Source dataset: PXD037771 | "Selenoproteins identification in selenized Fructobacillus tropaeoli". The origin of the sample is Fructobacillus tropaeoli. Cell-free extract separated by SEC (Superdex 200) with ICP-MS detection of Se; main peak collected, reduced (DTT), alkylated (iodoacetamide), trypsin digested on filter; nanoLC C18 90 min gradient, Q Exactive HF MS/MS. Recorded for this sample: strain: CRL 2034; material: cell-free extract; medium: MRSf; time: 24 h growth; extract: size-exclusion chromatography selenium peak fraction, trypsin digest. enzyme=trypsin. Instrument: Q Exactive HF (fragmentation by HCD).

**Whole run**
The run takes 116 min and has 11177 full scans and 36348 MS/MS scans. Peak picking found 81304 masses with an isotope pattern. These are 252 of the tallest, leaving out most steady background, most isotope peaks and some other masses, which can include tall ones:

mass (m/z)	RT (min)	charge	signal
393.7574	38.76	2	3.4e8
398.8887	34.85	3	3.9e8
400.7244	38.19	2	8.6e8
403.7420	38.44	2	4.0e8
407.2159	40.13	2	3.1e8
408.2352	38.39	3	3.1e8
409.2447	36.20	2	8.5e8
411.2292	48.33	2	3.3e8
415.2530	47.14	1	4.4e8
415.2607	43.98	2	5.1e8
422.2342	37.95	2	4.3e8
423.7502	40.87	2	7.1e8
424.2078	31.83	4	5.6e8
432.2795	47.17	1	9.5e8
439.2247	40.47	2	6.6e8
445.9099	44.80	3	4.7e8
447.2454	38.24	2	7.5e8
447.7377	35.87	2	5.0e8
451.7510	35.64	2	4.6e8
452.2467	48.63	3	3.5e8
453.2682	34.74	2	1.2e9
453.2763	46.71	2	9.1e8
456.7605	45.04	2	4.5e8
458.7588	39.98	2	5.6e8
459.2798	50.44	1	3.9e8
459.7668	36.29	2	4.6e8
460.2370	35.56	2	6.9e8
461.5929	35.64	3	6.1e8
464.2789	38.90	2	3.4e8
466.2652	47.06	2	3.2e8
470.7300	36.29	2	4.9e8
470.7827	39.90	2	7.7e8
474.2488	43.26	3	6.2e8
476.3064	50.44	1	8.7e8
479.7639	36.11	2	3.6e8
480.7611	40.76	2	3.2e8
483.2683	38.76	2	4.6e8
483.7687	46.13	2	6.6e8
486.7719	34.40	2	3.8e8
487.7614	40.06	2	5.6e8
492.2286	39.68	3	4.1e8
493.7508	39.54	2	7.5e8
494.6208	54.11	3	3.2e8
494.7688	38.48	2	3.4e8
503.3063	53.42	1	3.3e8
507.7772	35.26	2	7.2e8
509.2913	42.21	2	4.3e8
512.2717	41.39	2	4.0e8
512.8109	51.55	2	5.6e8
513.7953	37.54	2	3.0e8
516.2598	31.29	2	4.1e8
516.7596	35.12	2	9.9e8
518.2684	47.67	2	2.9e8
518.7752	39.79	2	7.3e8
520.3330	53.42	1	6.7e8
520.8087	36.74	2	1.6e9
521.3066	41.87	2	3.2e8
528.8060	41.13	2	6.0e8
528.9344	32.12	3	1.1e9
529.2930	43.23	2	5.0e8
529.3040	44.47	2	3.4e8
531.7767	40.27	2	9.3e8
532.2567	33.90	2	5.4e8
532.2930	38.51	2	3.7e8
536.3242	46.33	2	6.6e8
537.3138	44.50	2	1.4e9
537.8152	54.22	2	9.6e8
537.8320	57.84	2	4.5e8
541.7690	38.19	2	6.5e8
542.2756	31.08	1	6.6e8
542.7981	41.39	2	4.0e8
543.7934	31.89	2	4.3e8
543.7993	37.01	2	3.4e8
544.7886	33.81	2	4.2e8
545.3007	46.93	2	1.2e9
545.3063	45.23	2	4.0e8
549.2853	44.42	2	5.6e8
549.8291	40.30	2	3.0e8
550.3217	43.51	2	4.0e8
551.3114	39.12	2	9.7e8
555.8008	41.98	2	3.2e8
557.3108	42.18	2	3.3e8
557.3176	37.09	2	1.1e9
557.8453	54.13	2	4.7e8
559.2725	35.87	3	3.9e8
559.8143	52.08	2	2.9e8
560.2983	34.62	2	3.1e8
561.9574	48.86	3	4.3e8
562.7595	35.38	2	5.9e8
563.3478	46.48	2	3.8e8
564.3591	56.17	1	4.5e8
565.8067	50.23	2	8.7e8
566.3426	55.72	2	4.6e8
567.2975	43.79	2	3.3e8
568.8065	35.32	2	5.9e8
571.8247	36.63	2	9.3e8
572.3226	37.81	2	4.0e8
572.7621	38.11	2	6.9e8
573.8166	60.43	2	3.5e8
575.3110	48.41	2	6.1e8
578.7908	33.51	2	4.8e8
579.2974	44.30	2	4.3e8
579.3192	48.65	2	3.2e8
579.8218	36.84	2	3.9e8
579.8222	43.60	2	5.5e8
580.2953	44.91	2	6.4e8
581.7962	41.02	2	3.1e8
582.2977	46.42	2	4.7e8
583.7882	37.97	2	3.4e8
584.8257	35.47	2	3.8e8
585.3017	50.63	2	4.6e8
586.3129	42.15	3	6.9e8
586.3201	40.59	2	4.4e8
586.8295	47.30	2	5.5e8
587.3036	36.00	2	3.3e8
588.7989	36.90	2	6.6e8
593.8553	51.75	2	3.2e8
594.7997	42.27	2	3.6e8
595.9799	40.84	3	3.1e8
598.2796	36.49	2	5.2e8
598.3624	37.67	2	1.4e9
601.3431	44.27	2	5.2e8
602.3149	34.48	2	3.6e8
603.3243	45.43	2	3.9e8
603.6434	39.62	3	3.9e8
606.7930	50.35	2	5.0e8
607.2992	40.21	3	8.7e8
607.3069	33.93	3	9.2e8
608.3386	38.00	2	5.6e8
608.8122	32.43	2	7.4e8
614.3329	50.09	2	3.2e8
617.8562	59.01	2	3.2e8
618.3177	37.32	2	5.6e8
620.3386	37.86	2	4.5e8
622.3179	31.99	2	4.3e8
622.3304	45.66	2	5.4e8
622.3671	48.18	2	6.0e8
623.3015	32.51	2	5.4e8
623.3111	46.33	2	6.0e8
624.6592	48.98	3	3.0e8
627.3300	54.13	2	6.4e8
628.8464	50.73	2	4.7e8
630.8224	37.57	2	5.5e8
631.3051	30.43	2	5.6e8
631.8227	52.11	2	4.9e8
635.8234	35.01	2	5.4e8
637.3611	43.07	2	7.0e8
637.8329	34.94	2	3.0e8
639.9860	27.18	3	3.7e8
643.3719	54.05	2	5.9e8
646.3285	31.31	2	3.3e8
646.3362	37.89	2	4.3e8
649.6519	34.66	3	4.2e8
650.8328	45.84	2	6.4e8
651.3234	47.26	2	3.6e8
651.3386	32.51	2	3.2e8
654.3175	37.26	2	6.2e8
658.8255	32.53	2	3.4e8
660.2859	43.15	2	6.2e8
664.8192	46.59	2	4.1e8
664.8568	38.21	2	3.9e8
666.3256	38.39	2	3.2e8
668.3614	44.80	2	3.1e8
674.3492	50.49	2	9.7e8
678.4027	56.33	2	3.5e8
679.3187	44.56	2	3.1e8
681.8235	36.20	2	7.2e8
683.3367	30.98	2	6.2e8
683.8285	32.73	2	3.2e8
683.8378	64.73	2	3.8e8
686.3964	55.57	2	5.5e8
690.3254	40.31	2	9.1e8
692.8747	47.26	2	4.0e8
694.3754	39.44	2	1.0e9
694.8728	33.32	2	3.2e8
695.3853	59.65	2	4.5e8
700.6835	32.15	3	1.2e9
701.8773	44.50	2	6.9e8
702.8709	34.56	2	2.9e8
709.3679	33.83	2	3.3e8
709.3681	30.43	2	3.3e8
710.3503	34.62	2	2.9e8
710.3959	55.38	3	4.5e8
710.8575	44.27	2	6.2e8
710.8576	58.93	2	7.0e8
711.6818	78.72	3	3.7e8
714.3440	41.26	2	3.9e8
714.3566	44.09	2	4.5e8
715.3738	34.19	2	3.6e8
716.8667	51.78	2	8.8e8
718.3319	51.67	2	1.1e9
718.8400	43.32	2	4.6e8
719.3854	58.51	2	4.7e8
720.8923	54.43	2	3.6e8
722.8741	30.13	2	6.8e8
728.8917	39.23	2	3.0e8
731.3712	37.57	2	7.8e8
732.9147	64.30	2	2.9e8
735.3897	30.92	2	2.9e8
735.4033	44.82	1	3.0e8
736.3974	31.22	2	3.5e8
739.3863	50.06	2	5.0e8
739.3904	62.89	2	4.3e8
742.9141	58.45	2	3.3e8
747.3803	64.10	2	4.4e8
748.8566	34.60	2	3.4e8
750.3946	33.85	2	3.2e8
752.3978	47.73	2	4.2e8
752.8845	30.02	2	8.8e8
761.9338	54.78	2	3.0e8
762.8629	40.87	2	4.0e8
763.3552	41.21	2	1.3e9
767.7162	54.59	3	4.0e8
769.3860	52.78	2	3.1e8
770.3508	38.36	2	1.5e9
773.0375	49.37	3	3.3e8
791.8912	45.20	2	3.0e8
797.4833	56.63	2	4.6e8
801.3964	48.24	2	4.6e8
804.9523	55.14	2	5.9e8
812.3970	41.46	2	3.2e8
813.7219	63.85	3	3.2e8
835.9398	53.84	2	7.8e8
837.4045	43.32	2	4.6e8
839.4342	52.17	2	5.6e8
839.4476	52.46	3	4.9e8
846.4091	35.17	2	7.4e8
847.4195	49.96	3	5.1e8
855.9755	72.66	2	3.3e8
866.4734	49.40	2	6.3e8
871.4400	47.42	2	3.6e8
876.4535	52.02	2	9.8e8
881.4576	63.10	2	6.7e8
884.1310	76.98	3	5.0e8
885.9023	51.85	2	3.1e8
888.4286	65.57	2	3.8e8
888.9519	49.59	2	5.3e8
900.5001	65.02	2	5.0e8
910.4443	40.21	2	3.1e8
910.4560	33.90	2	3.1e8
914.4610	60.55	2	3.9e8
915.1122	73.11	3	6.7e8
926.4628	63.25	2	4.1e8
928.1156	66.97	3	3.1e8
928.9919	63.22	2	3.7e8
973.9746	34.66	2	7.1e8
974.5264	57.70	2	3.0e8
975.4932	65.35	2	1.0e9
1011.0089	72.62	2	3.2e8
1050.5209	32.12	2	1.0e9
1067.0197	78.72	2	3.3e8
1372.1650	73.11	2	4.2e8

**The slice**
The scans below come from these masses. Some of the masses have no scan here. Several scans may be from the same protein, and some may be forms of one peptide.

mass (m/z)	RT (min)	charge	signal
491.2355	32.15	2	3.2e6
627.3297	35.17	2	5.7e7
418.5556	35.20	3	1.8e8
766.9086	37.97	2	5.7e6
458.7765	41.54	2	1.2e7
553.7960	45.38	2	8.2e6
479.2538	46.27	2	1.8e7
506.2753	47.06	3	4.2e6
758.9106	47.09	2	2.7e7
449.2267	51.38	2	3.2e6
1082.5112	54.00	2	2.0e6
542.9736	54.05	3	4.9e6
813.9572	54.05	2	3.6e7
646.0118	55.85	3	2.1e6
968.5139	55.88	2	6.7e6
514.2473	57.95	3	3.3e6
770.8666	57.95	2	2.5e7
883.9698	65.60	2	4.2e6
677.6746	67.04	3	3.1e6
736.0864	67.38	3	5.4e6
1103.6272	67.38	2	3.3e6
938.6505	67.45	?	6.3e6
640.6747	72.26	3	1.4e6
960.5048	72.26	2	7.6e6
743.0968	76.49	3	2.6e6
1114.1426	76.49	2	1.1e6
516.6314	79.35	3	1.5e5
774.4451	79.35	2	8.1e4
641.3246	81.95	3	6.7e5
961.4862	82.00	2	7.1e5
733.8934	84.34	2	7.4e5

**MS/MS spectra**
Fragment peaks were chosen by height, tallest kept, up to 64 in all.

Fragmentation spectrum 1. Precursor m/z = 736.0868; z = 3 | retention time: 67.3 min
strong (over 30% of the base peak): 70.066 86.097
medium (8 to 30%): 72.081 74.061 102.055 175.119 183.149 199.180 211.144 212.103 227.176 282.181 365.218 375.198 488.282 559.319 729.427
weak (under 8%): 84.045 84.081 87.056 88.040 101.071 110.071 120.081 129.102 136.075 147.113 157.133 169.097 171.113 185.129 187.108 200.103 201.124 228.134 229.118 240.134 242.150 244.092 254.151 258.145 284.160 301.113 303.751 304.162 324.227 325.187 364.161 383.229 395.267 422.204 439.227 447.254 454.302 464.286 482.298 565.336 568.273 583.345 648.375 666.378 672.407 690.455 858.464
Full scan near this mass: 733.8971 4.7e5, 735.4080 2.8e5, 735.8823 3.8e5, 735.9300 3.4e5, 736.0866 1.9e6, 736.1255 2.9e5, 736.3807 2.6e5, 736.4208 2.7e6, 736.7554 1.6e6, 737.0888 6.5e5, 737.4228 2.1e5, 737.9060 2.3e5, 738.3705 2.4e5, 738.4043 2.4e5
Identified fragments:
- 175.119: y1
- 304.162: y2
- 375.198: y3
- 488.282: y4
- 559.319: y5
- 672.407: y6
- 729.427: y7
- 365.218: y7^2
- 858.464: y8
- 227.176: b2
- 324.227: b3
- 690.455: b7-H2O
- 199.180: a2
- 157.133: internal-LA-CO
- 171.113: internal-GL
- 183.149: internal-LP-CO
- 185.129: internal-LA
- 201.124: internal-TV
- 211.144: internal-LP
- 212.103: internal-PN
- 228.134: internal-NL
- 242.150: internal-GLA
- 244.092: internal-NE
- 282.181: internal-PLA
- 301.113: internal-NEG
- 325.187: internal-PNL
- 383.229: internal-PLAT
- 395.267: internal-LPLA
- 439.227: internal-PNLN
- 482.298: internal-PLATV
- 568.273: internal-PNLNE
- 583.345: internal-PLATVT
- 70.066: immonium P
- 72.081: immonium V
- 74.061: immonium T
- 84.045: immonium E-H2O
- 86.097: immonium L/I
- 87.056: immonium N
- 102.055: immonium E
Peptide candidates:
1) LLPLATVTTPNLNEGLALAER (confidence 99%)

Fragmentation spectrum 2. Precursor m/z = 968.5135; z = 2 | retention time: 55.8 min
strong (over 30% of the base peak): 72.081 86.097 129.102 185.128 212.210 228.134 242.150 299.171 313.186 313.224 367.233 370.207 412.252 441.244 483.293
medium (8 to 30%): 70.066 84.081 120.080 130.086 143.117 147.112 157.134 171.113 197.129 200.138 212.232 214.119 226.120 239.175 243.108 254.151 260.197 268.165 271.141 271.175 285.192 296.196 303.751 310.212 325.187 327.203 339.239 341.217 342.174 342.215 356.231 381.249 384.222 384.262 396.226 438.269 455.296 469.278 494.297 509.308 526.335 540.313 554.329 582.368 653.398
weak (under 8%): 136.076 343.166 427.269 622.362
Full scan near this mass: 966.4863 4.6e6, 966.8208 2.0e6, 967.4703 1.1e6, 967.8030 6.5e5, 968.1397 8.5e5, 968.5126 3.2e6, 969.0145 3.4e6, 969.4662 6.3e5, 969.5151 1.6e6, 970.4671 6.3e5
Identified fragments:
- 147.112: y1
- 260.197: y2
- 494.297: y4
- 622.362: y5
- 185.128: b2
- 242.150: b3
- 341.217: b4
- 412.252: b5
- 483.293: b6
- 554.329: b7
- 653.398: b8
- 129.102: y1-H2O
- 130.086: y1-NH3
- 157.134: a2
- 313.224: a4
- 384.262: a5
- 455.296: a6
- 526.335: a7
- 214.119: internal-AAA
- 228.134: internal-AGV
- 299.171: internal-AGVA
- 313.186: internal-VAAA
- 70.066: immonium P
- 72.081: immonium V
- 84.081: immonium K-NH3
- 86.097: immonium L/I
- 120.080: immonium F
- 136.076: immonium Y
Peptide candidates:
1) LAGVAAAVEGPQSYQSFIK (confidence 99%)

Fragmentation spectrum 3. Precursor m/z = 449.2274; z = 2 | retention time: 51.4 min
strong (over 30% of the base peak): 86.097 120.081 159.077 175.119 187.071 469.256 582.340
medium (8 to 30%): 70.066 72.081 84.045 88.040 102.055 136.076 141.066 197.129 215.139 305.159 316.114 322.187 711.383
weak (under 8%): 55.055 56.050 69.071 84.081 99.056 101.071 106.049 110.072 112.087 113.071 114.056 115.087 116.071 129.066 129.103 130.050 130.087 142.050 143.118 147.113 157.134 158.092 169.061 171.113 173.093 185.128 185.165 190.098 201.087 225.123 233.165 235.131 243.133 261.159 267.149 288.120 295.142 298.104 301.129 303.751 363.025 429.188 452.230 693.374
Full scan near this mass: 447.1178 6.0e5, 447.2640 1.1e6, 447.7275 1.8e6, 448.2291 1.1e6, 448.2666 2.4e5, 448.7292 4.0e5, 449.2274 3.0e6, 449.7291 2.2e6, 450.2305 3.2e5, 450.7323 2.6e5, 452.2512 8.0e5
Identified fragments: no ion series assigned
Peptide candidates: unknown

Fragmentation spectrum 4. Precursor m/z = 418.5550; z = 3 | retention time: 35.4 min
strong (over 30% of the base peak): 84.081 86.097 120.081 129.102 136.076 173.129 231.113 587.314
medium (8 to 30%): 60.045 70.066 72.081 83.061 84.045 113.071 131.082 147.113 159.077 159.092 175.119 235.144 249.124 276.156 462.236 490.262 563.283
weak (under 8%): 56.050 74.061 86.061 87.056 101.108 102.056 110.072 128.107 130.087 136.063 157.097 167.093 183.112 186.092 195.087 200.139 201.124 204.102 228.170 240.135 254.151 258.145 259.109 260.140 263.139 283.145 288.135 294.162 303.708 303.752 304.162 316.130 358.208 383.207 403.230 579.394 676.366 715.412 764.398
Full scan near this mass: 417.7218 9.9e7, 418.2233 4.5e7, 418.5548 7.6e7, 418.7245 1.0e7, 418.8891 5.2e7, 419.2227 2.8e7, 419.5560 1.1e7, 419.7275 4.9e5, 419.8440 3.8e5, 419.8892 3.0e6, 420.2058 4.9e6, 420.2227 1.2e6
Identified fragments:
- 175.119: y1
- 304.162: y2
- 403.230: y3
- 490.262: y4
- 587.314: y5
- 294.162: y5^2
- 715.412: y6
- 358.208: y6^2
- 764.398: b6
- 259.109: b2-H2O
- 102.056: a1
- 249.124: a2
- 60.045: immonium S
- 70.066: immonium P
- 72.081: immonium V
- 84.045: immonium E-H2O
- 84.081: immonium K-NH3
- 101.108: immonium K
- 120.081: immonium F
- 136.076: immonium Y
Peptide candidates:
1) EFYVKPSVER (confidence 99%)

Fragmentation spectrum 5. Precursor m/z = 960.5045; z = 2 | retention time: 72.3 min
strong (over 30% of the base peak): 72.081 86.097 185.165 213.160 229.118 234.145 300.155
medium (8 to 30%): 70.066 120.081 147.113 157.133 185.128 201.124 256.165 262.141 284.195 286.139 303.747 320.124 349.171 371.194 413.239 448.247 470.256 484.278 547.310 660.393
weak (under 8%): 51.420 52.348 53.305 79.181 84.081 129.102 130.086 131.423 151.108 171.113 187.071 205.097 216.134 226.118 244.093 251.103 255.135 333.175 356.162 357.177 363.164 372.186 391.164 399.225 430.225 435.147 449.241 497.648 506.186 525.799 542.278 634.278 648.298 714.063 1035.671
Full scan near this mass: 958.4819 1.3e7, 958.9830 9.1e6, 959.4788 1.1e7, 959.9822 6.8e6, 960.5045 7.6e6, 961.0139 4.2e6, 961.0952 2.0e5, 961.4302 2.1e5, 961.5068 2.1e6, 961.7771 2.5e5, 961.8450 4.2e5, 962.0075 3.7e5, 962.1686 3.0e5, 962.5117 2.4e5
Identified fragments:
- 147.113: y1
- 234.145: y2
- 349.171: y3
- 547.310: y5
- 660.393: y6
- 213.160: b2
- 284.195: b3
- 399.225: b4
- 129.102: y1-H2O
- 130.086: y1-NH3
- 216.134: y2-H2O
- 430.225: y4-H2O
- 185.165: a2
- 171.113: internal-VA
- 187.071: internal-AD
- 205.097: internal-GF
- 244.093: internal-ADG
- 286.139: internal-VAD
- 300.155: internal-GLE
- 320.124: internal-DGF
- 391.164: internal-ADGF
- 72.081: immonium V
- 84.081: immonium K-NH3
- 86.097: immonium L/I
- 120.081: immonium F
Peptide candidates:
1) LVADGFDGLEEILVVDSK isolated at M+1 (confidence 99%)

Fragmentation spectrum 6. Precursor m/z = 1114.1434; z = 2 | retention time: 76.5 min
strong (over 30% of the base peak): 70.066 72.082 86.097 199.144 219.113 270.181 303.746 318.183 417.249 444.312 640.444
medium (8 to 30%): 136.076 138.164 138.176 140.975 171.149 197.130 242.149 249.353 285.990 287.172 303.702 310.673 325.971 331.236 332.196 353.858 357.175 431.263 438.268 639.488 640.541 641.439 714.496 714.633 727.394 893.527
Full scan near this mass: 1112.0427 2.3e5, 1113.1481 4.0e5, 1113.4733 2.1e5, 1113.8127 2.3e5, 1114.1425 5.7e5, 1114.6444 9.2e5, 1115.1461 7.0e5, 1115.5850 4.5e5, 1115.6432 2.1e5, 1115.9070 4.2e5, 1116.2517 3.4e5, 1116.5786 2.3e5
Identified fragments:
- 331.236: y3
- 444.312: y4
- 640.444: y6
- 199.144: b2
- 270.181: b3
- 417.249: b4
- 171.149: a2
- 197.130: internal-PV
- 219.113: internal-AF
- 242.149: internal-LQ
- 318.183: internal-VAF
- 332.196: internal-AFL
- 357.175: internal-LQD
- 431.263: internal-VAFL
- 70.066: immonium P
- 72.082: immonium V
- 86.097: immonium L/I
- 136.076: immonium Y
Peptide candidates:
1) VVAFLQDYAGPIVVDPVLALK (confidence 90%)

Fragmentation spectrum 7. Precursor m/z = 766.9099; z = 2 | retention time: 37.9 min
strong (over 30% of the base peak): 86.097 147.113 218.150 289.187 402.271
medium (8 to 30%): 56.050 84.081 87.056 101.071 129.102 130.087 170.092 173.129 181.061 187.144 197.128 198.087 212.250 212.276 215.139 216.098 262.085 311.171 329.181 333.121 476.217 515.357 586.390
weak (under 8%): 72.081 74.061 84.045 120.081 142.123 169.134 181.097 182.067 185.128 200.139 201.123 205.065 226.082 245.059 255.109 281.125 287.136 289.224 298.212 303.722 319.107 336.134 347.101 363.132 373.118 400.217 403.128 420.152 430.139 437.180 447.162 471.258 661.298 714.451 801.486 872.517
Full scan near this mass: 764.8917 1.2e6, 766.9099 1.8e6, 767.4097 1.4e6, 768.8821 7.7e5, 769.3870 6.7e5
Identified fragments:
- 147.113: y1
- 218.150: y2
- 289.187: y3
- 402.271: y4
- 515.357: y5
- 586.390: y6
- 714.451: y7
- 801.486: y8
- 872.517: y9
- 215.139: b2
- 329.181: b3
- 476.217: b4
- 661.298: b6
- 129.102: y1-H2O
- 130.087: y1-NH3
- 200.139: y2-H2O
- 201.123: y2-NH3
- 197.128: b2-H2O
- 311.171: b3-H2O
- 187.144: a2
- 185.128: internal-AL
- 198.087: internal-TN-H2O
- 205.065: internal-M(ox)G
- 216.098: internal-TN
- 262.085: internal-NM(ox)
- 287.136: internal-QAS
- 298.212: internal-ALL
- 319.107: internal-NM(ox)G
- 333.121: internal-M(ox)GQ
- 363.132: internal-TNM(ox)
- 400.217: internal-SQAL
- 420.152: internal-TNM(ox)G
- 447.162: internal-NM(ox)GQ
- 74.061: immonium T
- 84.045: immonium Q-NH3
- 84.081: immonium K-NH3
- 86.097: immonium L/I
- 87.056: immonium N
- 101.071: immonium Q
Peptide candidates:
1) LTNM(ox)GQASQALLAAK (confidence 99%)

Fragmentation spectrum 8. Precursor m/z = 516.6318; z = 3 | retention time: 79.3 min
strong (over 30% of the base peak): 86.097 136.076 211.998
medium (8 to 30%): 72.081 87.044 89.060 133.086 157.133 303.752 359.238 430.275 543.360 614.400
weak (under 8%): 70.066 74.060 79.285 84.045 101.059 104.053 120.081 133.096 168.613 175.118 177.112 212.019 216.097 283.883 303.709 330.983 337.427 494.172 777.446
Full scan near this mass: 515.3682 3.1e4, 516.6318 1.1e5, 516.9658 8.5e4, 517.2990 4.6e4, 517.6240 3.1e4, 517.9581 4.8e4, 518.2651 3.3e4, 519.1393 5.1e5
Identified fragments:
- 175.118: y1
- 359.238: y3
- 430.275: y4
- 543.360: y5
- 614.400: y6
- 216.097: b2
- 74.060: a1
- 84.045: immonium E-H2O
- 86.097: immonium L/I
- 136.076: immonium Y
Peptide candidates:
1) TNLLESIYALALAR (confidence 90%)

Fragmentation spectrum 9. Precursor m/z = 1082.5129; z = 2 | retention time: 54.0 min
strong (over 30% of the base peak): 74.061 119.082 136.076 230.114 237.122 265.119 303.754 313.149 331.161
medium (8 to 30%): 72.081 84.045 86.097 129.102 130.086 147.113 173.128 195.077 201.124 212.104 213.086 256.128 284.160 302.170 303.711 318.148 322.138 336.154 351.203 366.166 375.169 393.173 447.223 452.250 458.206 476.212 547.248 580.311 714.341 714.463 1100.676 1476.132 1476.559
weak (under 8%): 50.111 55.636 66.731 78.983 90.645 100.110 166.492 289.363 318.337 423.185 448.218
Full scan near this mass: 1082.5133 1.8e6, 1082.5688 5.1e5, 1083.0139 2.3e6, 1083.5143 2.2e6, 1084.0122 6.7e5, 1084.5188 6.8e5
Identified fragments:
- 147.113: y1
- 351.203: y3
- 452.250: y4
- 580.311: y5
- 230.114: b2
- 331.161: b3
- 129.102: y1-H2O
- 130.086: y1-NH3
- 212.104: b2-H2O
- 213.086: b2-NH3
- 313.149: b3-H2O
- 476.212: b4-H2O
- 547.248: b5-H2O
- 74.061: a1
- 237.122: internal-TY-CO
- 265.119: internal-TY
- 318.148: internal-TYA-H2O
- 322.138: internal-YAS
- 336.154: internal-TYA
- 423.185: internal-TYAS
- 84.045: immonium E-H2O
- 86.097: immonium L/I
- 136.076: immonium Y
Peptide candidates:
1) TQTYASAYAQQLEEQTGFK (confidence 90%)

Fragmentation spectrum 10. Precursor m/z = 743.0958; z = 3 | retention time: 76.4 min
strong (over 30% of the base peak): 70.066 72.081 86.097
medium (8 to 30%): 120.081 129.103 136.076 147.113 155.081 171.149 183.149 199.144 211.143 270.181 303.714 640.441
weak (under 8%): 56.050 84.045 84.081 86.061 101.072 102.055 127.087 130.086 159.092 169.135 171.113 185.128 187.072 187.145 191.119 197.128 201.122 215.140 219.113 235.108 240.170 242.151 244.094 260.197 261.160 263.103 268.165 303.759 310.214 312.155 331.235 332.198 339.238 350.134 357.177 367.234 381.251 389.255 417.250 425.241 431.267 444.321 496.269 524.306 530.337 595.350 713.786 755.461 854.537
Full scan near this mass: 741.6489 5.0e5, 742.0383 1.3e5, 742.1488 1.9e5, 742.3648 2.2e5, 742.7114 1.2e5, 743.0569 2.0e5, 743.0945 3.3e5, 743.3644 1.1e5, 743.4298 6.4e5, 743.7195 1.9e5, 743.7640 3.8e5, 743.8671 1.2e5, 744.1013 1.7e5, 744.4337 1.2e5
Same neutral mass as scan 6, at another charge and at about the same time. The peaks in common include that scan's b2, b3, b4, y3, y4 and y6.
Identified fragments:
- 147.113: y1
- 260.197: y2
- 331.235: y3
- 444.321: y4
- 640.441: y6
- 755.461: y7
- 854.537: y8
- 199.144: b2
- 270.181: b3
- 417.250: b4
- 530.337: b5
- 129.103: y1-H2O
- 130.086: y1-NH3
- 171.149: a2
- 389.255: a4
- 127.087: internal-GP-CO
- 155.081: internal-GP
- 169.135: internal-PV-CO
- 171.113: internal-VA
- 183.149: internal-PI-CO
- 185.128: internal-LA
- 191.119: internal-AF-CO
- 197.128: internal-PV
- 211.143: internal-PI
- 219.113: internal-AF
- 235.108: internal-YA
- 242.151: internal-LQ
- 244.094: internal-QD
- 261.160: internal-FL
- 268.165: internal-GPI
- 310.214: internal-PIV
- 312.155: internal-VDP
- 332.198: internal-AFL
- 350.134: internal-DYA
- 357.177: internal-LQD
- 367.234: internal-GPIV
- 381.251: internal-PVLA
- 425.241: internal-DPVL
- 431.267: internal-VAFL
- 524.306: internal-PIVVD
- 70.066: immonium P
- 72.081: immonium V
- 84.045: immonium Q-NH3
- 84.081: immonium K-NH3
- 86.097: immonium L/I
- 101.072: immonium Q
- 120.081: immonium F
- 136.076: immonium Y
Peptide candidates:
1) VVAFLQDYAGPIVVDPVLALK (confidence 99%)

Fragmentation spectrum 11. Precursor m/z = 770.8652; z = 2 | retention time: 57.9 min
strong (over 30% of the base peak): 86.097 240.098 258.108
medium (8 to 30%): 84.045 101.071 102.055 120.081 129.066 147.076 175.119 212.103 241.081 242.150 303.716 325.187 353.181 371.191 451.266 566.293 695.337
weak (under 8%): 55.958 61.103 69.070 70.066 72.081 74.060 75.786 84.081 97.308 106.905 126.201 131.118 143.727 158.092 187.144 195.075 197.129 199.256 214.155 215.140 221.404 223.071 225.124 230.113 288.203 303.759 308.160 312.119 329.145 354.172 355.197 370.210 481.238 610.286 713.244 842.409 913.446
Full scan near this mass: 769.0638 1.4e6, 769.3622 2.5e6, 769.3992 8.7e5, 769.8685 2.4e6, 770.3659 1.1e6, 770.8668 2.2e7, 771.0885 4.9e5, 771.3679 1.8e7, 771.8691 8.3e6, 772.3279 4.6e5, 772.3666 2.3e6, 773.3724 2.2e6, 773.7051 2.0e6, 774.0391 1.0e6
Identified fragments:
- 175.119: y1
- 288.203: y2
- 451.266: y3
- 566.293: y4
- 695.337: y5
- 842.409: y6
- 913.446: y7
- 258.108: b2
- 371.191: b3
- 158.092: y1-NH3
- 240.098: b2-H2O
- 241.081: b2-NH3
- 353.181: b3-H2O
- 481.238: b4-H2O
- 610.286: b5-H2O
- 102.055: a1
- 230.113: a2
- 214.155: internal-QI-CO
- 242.150: internal-QI
- 329.145: internal-QEA
- 370.210: internal-QIQ
- 84.045: immonium E-H2O
- 86.097: immonium L/I
- 101.071: immonium Q
- 120.081: immonium F
Peptide candidates:
1) EQIQEAFEDYLR (confidence 99%)

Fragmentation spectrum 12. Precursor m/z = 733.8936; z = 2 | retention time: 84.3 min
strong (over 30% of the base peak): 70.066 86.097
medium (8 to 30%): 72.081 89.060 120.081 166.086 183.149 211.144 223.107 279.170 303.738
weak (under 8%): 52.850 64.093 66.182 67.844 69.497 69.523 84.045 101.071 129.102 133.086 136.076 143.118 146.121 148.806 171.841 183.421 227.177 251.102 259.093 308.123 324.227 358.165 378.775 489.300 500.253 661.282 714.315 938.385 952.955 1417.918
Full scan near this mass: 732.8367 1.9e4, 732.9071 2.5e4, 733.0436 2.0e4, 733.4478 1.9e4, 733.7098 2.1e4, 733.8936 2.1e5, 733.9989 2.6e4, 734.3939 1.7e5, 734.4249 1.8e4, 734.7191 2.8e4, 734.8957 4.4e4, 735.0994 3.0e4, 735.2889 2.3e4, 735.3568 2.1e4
Identified fragments:
- 166.086: y1
- 279.170: y2
- 489.300: y4
- 251.102: b2
- 308.123: b3
- 661.282: b6-H2O
- 223.107: a2
- 183.149: internal-IP-CO
- 211.144: internal-IP
- 259.093: internal-EE
- 324.227: internal-IPI
- 70.066: immonium P
- 72.081: immonium V
- 84.045: immonium E-H2O
- 86.097: immonium L/I
- 120.081: immonium F
- 136.076: immonium Y
Peptide candidates:
1) SYGIEEVSIPILF (confidence 65%)

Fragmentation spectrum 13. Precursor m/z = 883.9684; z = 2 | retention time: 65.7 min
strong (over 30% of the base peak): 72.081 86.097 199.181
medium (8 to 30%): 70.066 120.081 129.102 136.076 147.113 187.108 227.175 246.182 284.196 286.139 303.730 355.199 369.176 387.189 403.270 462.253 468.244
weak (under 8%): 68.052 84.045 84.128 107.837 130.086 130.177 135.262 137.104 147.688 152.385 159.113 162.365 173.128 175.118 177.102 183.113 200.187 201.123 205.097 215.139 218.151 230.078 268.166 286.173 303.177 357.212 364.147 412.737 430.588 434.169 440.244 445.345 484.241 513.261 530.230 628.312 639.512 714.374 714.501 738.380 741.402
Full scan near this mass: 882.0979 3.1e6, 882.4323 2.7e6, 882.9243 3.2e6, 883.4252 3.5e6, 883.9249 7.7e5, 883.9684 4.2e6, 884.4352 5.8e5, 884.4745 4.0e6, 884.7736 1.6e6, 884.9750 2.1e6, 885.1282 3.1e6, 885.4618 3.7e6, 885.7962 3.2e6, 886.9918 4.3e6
Identified fragments:
- 147.113: y1
- 246.182: y2
- 462.253: y4
- 227.175: b2
- 284.196: b3
- 129.102: y1-H2O
- 130.086: y1-NH3
- 357.212: y3-H2O
- 199.181: a2
- 173.128: internal-LS-CO
- 177.102: internal-GF-CO
- 183.113: internal-LS-H2O
- 201.123: internal-LS
- 205.097: internal-GF
- 230.078: internal-ND
- 434.169: internal-GFND
- 72.081: immonium V
- 84.045: immonium E-H2O
- 86.097: immonium L/I
- 120.081: immonium F
- 136.076: immonium Y
Peptide candidates:
1) LLGFNDLGQAYLSEVK (confidence 75%)
Probable second peptide in the scan: DGLTVMEMFISTHGAR (2+, m/z 882.92): y1 175.118, b3 286.139, y3 303.177, b4 387.189, y6 628.312, y7 741.402

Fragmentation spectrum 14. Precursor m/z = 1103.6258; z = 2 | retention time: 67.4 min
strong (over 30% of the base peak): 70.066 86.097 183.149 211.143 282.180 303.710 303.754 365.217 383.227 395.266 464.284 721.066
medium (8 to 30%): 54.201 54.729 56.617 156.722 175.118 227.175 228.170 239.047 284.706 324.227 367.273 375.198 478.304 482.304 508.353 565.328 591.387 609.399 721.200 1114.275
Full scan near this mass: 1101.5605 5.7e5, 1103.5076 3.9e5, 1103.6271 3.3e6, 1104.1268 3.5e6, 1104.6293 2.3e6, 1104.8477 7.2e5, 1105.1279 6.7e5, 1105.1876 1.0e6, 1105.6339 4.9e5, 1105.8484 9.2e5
The same neutral mass as scan 1, in a different charge state and at about the same time. Recurring here: scan 1's b2, b3, y1 and y3.
Identified fragments:
- 175.118: y1
- 375.198: y3
- 227.175: b2
- 324.227: b3
- 508.353: b5
- 609.399: b6
- 591.387: b6-H2O
- 282.180: internal-PLA
- 383.227: internal-PLAT
- 395.266: internal-LPLA
- 70.066: immonium P
- 86.097: immonium L/I
Peptide candidates:
1) LLPLATVTTPNLNEGLALAER (confidence 90%)

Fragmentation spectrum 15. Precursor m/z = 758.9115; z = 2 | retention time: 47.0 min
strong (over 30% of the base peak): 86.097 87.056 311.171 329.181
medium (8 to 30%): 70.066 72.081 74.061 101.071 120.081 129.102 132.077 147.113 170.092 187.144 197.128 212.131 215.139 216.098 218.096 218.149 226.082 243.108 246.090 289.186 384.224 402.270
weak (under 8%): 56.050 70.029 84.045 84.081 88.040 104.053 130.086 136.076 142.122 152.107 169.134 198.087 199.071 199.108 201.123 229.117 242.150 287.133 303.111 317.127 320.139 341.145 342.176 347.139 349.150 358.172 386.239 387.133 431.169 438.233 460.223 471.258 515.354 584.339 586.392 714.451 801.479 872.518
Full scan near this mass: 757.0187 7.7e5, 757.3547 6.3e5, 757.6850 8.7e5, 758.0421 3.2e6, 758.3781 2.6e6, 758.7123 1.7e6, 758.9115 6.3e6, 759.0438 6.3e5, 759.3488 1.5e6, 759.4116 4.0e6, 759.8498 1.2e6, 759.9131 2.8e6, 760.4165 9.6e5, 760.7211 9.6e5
Relative to scan 7, the neutral mass is about 16.00 Da lighter. Shared peaks include that scan's y2, y3, y4, y5, y6, y7, y8 and y9. Shifted by that mass: that scan's b4 to 460.223.
Identified fragments:
- 147.113: y1
- 218.149: y2
- 289.186: y3
- 402.270: y4
- 515.354: y5
- 586.392: y6
- 714.451: y7
- 801.479: y8
- 872.518: y9
- 215.139: b2
- 329.181: b3
- 460.223: b4
- 129.102: y1-H2O
- 130.086: y1-NH3
- 201.123: y2-NH3
- 197.128: b2-H2O
- 311.171: b3-H2O
- 187.144: a2
- 198.087: internal-TN-H2O
- 216.098: internal-TN
- 218.096: internal-NM-CO
- 246.090: internal-NM
- 287.133: internal-QAS
- 303.111: internal-NMG
- 317.127: internal-MGQ
- 347.139: internal-TNM
- 358.172: internal-ASQA
- 431.169: internal-NMGQ
- 74.061: immonium T
- 84.045: immonium Q-NH3
- 84.081: immonium K-NH3
- 86.097: immonium L/I
- 87.056: immonium N
- 101.071: immonium Q
- 104.053: immonium M
Peptide candidates:
1) LTNMGQASQALLAAK (confidence 99%)

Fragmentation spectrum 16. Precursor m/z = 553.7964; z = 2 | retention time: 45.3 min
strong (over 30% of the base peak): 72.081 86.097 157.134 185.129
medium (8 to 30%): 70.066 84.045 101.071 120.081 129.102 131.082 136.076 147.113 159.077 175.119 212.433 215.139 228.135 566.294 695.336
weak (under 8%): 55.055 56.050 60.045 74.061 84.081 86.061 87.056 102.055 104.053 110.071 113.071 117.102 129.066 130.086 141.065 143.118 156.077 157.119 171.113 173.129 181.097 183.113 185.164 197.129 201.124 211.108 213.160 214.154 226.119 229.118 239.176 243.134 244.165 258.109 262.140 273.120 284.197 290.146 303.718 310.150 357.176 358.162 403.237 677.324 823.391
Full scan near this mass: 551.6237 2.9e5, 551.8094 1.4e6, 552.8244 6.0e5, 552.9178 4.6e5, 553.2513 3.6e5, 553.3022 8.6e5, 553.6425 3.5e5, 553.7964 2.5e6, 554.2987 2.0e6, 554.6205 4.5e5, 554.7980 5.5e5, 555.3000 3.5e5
Identified fragments:
- 175.119: y1
- 290.146: y2
- 566.294: y4
- 695.336: y5
- 823.391: y6
- 185.129: b2
- 284.197: b3
- 273.120: y2-NH3
- 677.324: y5-H2O
- 157.134: a2
- 185.164: internal-LV-CO
- 201.124: internal-LD-CO
- 213.160: internal-LV
- 228.135: internal-VQ
- 229.118: internal-LD
- 258.109: internal-QE
- 357.176: internal-VQE
- 72.081: immonium V
- 84.045: immonium E-H2O
- 86.097: immonium L/I
- 101.071: immonium Q
- 102.055: immonium E
- 136.076: immonium Y
Peptide candidates:
1) ALVQEYLDR (confidence 99%)

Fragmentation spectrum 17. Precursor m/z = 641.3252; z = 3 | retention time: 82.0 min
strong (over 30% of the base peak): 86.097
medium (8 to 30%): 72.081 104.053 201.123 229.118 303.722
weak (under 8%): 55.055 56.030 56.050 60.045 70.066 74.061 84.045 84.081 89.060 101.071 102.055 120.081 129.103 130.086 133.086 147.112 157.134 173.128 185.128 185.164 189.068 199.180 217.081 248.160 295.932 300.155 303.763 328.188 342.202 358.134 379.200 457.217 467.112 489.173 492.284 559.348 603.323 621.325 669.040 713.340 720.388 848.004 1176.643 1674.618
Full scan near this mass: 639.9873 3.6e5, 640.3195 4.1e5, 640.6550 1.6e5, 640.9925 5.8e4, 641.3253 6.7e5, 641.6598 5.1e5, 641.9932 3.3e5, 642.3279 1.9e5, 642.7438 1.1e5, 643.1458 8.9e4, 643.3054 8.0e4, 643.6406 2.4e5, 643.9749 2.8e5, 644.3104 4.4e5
Identified fragments:
- 147.112: y1
- 74.061: y1^2
- 248.160: y2
- 379.200: y3
- 492.284: y4
- 621.325: y5
- 720.388: y6
- 189.068: b2
- 489.173: b5
- 129.103: y1-H2O
- 130.086: y1-NH3
- 157.134: internal-LA-CO
- 173.128: internal-SL-CO
- 185.128: internal-LA
- 201.123: internal-SL
- 229.118: internal-DL
- 300.155: internal-LAD
- 328.188: internal-DLV
- 342.202: internal-LVE
- 358.134: internal-GGQD
- 60.045: immonium S
- 72.081: immonium V
- 84.045: immonium E-H2O
- 84.081: immonium K-NH3
- 86.097: immonium L/I
- 101.071: immonium Q
- 102.055: immonium E
- 104.053: immonium M
Peptide candidates:
1) MGGQDLTSLADLVELMTK (confidence 90%)

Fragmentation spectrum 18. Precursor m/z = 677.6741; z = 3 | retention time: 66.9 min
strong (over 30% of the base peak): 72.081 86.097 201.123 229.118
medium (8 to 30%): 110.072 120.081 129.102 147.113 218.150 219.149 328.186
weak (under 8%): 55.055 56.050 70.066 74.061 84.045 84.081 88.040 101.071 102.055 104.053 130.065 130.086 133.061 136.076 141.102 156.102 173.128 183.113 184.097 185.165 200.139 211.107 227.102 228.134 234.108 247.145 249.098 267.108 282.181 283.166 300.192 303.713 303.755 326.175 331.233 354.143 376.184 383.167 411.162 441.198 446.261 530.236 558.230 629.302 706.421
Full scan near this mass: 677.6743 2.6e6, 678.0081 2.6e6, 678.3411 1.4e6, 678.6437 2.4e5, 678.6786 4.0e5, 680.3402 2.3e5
Identified fragments:
- 147.113: y1
- 74.061: y1^2
- 218.150: y2
- 331.233: y3
- 446.261: y4
- 229.118: b2
- 328.186: b3
- 129.102: y1-H2O
- 130.086: y1-NH3
- 200.139: y2-H2O
- 211.107: b2-H2O
- 88.040: a1
- 201.123: a2
- 300.192: a3
- 219.149: internal-VF-CO
- 227.102: internal-PE
- 247.145: internal-VF
- 249.098: internal-EH-H2O
- 267.108: internal-EH
- 354.143: internal-SEH
- 376.184: internal-DFL
- 411.162: internal-GSEH
- 441.198: internal-PEVD
- 70.066: immonium P
- 72.081: immonium V
- 84.045: immonium E-H2O
- 84.081: immonium K-NH3
- 86.097: immonium L/I
- 102.055: immonium E
- 110.072: immonium H
- 120.081: immonium F
Peptide candidates:
1) DLVFGSEHPEVDFLDLAK (confidence 90%)

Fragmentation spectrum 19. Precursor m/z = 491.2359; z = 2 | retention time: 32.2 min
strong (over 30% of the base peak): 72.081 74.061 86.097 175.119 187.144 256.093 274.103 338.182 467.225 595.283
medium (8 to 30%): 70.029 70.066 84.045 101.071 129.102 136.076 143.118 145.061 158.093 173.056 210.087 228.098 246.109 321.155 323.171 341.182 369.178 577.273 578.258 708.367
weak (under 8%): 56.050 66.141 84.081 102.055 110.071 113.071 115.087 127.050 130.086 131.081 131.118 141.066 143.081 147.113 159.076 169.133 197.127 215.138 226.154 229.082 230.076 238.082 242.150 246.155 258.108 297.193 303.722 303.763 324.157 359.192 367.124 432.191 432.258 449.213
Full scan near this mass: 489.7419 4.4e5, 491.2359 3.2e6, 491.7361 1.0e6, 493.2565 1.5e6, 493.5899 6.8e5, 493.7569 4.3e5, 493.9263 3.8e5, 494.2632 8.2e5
Identified fragments:
- 175.119: y1
- 338.182: y2
- 467.225: y3
- 595.283: y4
- 708.367: y5
- 173.056: b2
- 274.103: b3
- 158.093: y1-NH3
- 321.155: y2-NH3
- 449.213: y3-H2O
- 577.273: y4-H2O
- 578.258: y4-NH3
- 256.093: b3-H2O
- 369.178: b4-H2O
- 145.061: a2
- 246.109: a3
- 131.081: internal-GT-CO
- 141.066: internal-GT-H2O
- 159.076: internal-GT
- 187.144: internal-TL-CO
- 197.127: internal-TL-H2O
- 215.138: internal-TL
- 242.150: internal-LQ
- 258.108: internal-QE
- 74.061: immonium T
- 84.045: immonium E-H2O
- 86.097: immonium L/I
- 101.071: immonium Q
- 102.055: immonium E
- 136.076: immonium Y
Peptide candidates:
1) DGTLQEYR (confidence 99%)

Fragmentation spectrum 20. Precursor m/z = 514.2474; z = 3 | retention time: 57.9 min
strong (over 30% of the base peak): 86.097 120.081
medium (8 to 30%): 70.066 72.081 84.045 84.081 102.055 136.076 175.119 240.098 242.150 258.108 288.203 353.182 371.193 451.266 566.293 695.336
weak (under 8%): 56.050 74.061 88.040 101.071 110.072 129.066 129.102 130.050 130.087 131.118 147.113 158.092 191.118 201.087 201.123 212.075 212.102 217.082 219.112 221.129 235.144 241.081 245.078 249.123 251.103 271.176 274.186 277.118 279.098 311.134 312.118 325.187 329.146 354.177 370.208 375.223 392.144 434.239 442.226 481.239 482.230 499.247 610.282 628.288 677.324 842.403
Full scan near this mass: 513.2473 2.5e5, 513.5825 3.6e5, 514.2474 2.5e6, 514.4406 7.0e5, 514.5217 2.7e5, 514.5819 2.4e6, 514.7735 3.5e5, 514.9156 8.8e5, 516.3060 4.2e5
Same neutral mass as scan 11, in a different charge state and at about the same time. Recurring here: that scan's b2, b3, y1, y2, y3, y4, y5 and y6.
Identified fragments:
- 175.119: y1
- 288.203: y2
- 451.266: y3
- 566.293: y4
- 695.336: y5
- 842.403: y6
- 258.108: b2
- 371.193: b3
- 499.247: b4
- 628.288: b5
- 158.092: y1-NH3
- 271.176: y2-NH3
- 434.239: y3-NH3
- 677.324: y5-H2O
- 240.098: b2-H2O
- 241.081: b2-NH3
- 353.182: b3-H2O
- 481.239: b4-H2O
- 610.282: b5-H2O
- 102.055: a1
- 191.118: internal-AF-CO
- 201.087: internal-EA
- 217.082: internal-ED-CO
- 219.112: internal-AF
- 242.150: internal-QI
- 245.078: internal-ED
- 249.123: internal-FE-CO
- 251.103: internal-DY-CO
- 277.118: internal-FE
- 279.098: internal-DY
- 311.134: internal-QEA-H2O
- 329.146: internal-QEA
- 370.208: internal-QIQ
- 392.144: internal-FED
- 442.226: internal-IQEA
- 84.045: immonium E-H2O
- 86.097: immonium L/I
- 88.040: immonium D
- 101.071: immonium Q
- 120.081: immonium F
- 136.076: immonium Y
Peptide candidates:
1) EQIQEAFEDYLR (confidence 99%)

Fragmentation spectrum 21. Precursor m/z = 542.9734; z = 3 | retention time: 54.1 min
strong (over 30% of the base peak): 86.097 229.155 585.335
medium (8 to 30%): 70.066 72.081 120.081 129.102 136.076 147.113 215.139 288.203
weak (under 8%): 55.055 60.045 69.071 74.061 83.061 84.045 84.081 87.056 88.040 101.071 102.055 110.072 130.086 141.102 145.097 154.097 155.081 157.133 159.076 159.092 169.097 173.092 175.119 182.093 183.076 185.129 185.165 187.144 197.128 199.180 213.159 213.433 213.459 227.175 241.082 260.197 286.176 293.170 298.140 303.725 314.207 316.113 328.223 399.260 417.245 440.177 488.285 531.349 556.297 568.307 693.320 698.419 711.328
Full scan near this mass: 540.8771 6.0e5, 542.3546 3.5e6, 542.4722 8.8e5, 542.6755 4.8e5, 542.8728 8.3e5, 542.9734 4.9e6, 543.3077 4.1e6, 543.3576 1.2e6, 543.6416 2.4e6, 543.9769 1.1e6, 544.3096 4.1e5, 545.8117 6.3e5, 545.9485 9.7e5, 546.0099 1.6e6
Identified fragments:
- 175.119: y1
- 288.203: y2
- 417.245: y3
- 488.285: y4
- 585.335: y5
- 293.170: y5^2
- 698.419: y6
- 173.092: b2
- 286.176: b3
- 399.260: b4
- 568.307: y5-NH3
- 155.081: b2-H2O
- 74.061: a1
- 145.097: a2
- 141.102: internal-PA-CO
- 157.133: internal-AI-CO
- 159.076: internal-SA
- 169.097: internal-PA
- 185.129: internal-AI
- 185.165: internal-IV-CO
- 199.180: internal-II-CO
- 213.159: internal-IV
- 227.175: internal-II
- 298.140: internal-PAE
- 60.045: immonium S
- 70.066: immonium P
- 72.081: immonium V
- 84.045: immonium E-H2O
- 86.097: immonium L/I
- 88.040: immonium D
- 102.055: immonium E
Peptide candidates:
1) TAIIVDSSAALPAEIR (confidence 99%)

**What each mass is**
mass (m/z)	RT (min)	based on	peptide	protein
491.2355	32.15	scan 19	DGTLQEYR	rpsU
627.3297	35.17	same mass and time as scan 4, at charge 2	EFYVKPSVER	rpsU
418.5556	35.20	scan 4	EFYVKPSVER	rpsU
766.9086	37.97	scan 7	LTNM(ox)GQASQALLAAK	DegV family protein (A0A3F3H0M7)
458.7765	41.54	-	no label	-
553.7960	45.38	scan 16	ALVQEYLDR	pyridoxal kinase (A0ABN9YTC5)
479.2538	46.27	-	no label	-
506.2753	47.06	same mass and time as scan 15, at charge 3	LTNMGQASQALLAAK	DegV family protein (A0A3F3H0M7)
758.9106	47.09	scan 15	LTNMGQASQALLAAK	DegV family protein (A0A3F3H0M7)
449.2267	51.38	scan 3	no label	-
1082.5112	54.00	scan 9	TQTYASAYAQQLEEQTGFK	tmcAL
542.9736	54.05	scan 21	TAIIVDSSAALPAEIR	DegV family protein (A0A3F3H0M7)
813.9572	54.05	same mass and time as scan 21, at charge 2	TAIIVDSSAALPAEIR	DegV family protein (A0A3F3H0M7)
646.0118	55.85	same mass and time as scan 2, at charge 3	LAGVAAAVEGPQSYQSFIK	tmcAL
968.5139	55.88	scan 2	LAGVAAAVEGPQSYQSFIK	tmcAL
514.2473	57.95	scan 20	EQIQEAFEDYLR	DegV family protein (A0A3F3H0M7)
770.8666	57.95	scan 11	EQIQEAFEDYLR	DegV family protein (A0A3F3H0M7)
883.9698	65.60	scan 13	LLGFNDLGQAYLSEVK (uncertain)	tmcAL, if the peptide is right
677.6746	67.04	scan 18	DLVFGSEHPEVDFLDLAK	tmcAL
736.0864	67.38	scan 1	LLPLATVTTPNLNEGLALAER	pyridoxal kinase (A0ABN9YTC5)
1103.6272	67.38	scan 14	LLPLATVTTPNLNEGLALAER	pyridoxal kinase (A0ABN9YTC5)
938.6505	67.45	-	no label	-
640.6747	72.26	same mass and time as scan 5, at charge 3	LVADGFDGLEEILVVDSK isolated at M+1	DegV family protein (A0A3F3H0M7)
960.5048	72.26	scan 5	LVADGFDGLEEILVVDSK isolated at M+1	DegV family protein (A0A3F3H0M7)
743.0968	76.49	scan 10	VVAFLQDYAGPIVVDPVLALK	pyridoxal kinase (A0ABN9YTC5)
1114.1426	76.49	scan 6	VVAFLQDYAGPIVVDPVLALK	pyridoxal kinase (A0ABN9YTC5)
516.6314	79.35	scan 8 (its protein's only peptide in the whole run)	TNLLESIYALALAR	recF (rests on one peptide)
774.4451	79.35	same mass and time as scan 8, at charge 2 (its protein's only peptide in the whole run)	TNLLESIYALALAR	recF (rests on one peptide)
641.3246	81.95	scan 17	MGGQDLTSLADLVELMTK	DegV family protein (A0A3F3H0M7)
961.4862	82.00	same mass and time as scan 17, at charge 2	MGGQDLTSLADLVELMTK	DegV family protein (A0A3F3H0M7)
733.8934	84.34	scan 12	SYGIEEVSIPILF (uncertain)	DegV family protein (A0A3F3H0M7), if the peptide is right

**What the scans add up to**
- Scans 1, 6, 10, 14 and 16: 3 peptides of pyridoxal kinase (R53137_KAKDMLNK_00646, A0ABN9YTC5). These scans cover residues 90-110 and 119-148 of its 271 residues.
- Scans 2, 9 and 18: 3 peptides of tRNA(Met) cytidine acetate ligase (tmcAL, A0ABN9YTZ1). These scans cover residues 97-114, 129-147 and 266-284 of its 393 residues. Scan 13 may belong here too.
- Scans 4 and 19: 2 peptides of Small ribosomal subunit protein bS21 (rpsU, A0A3F3H7C2). These scans cover residues 26-33 and 36-45 of its 62 residues.
- Scans 5, 7, 11, 15, 17, 20 and 21: 5 peptides of DegV family protein (FTRO_0070320, A0A3F3H0M7). These scans cover residues 5-20, 40-57, 105-137 and 218-229 of its 297 residues. Scan 12 may belong here too.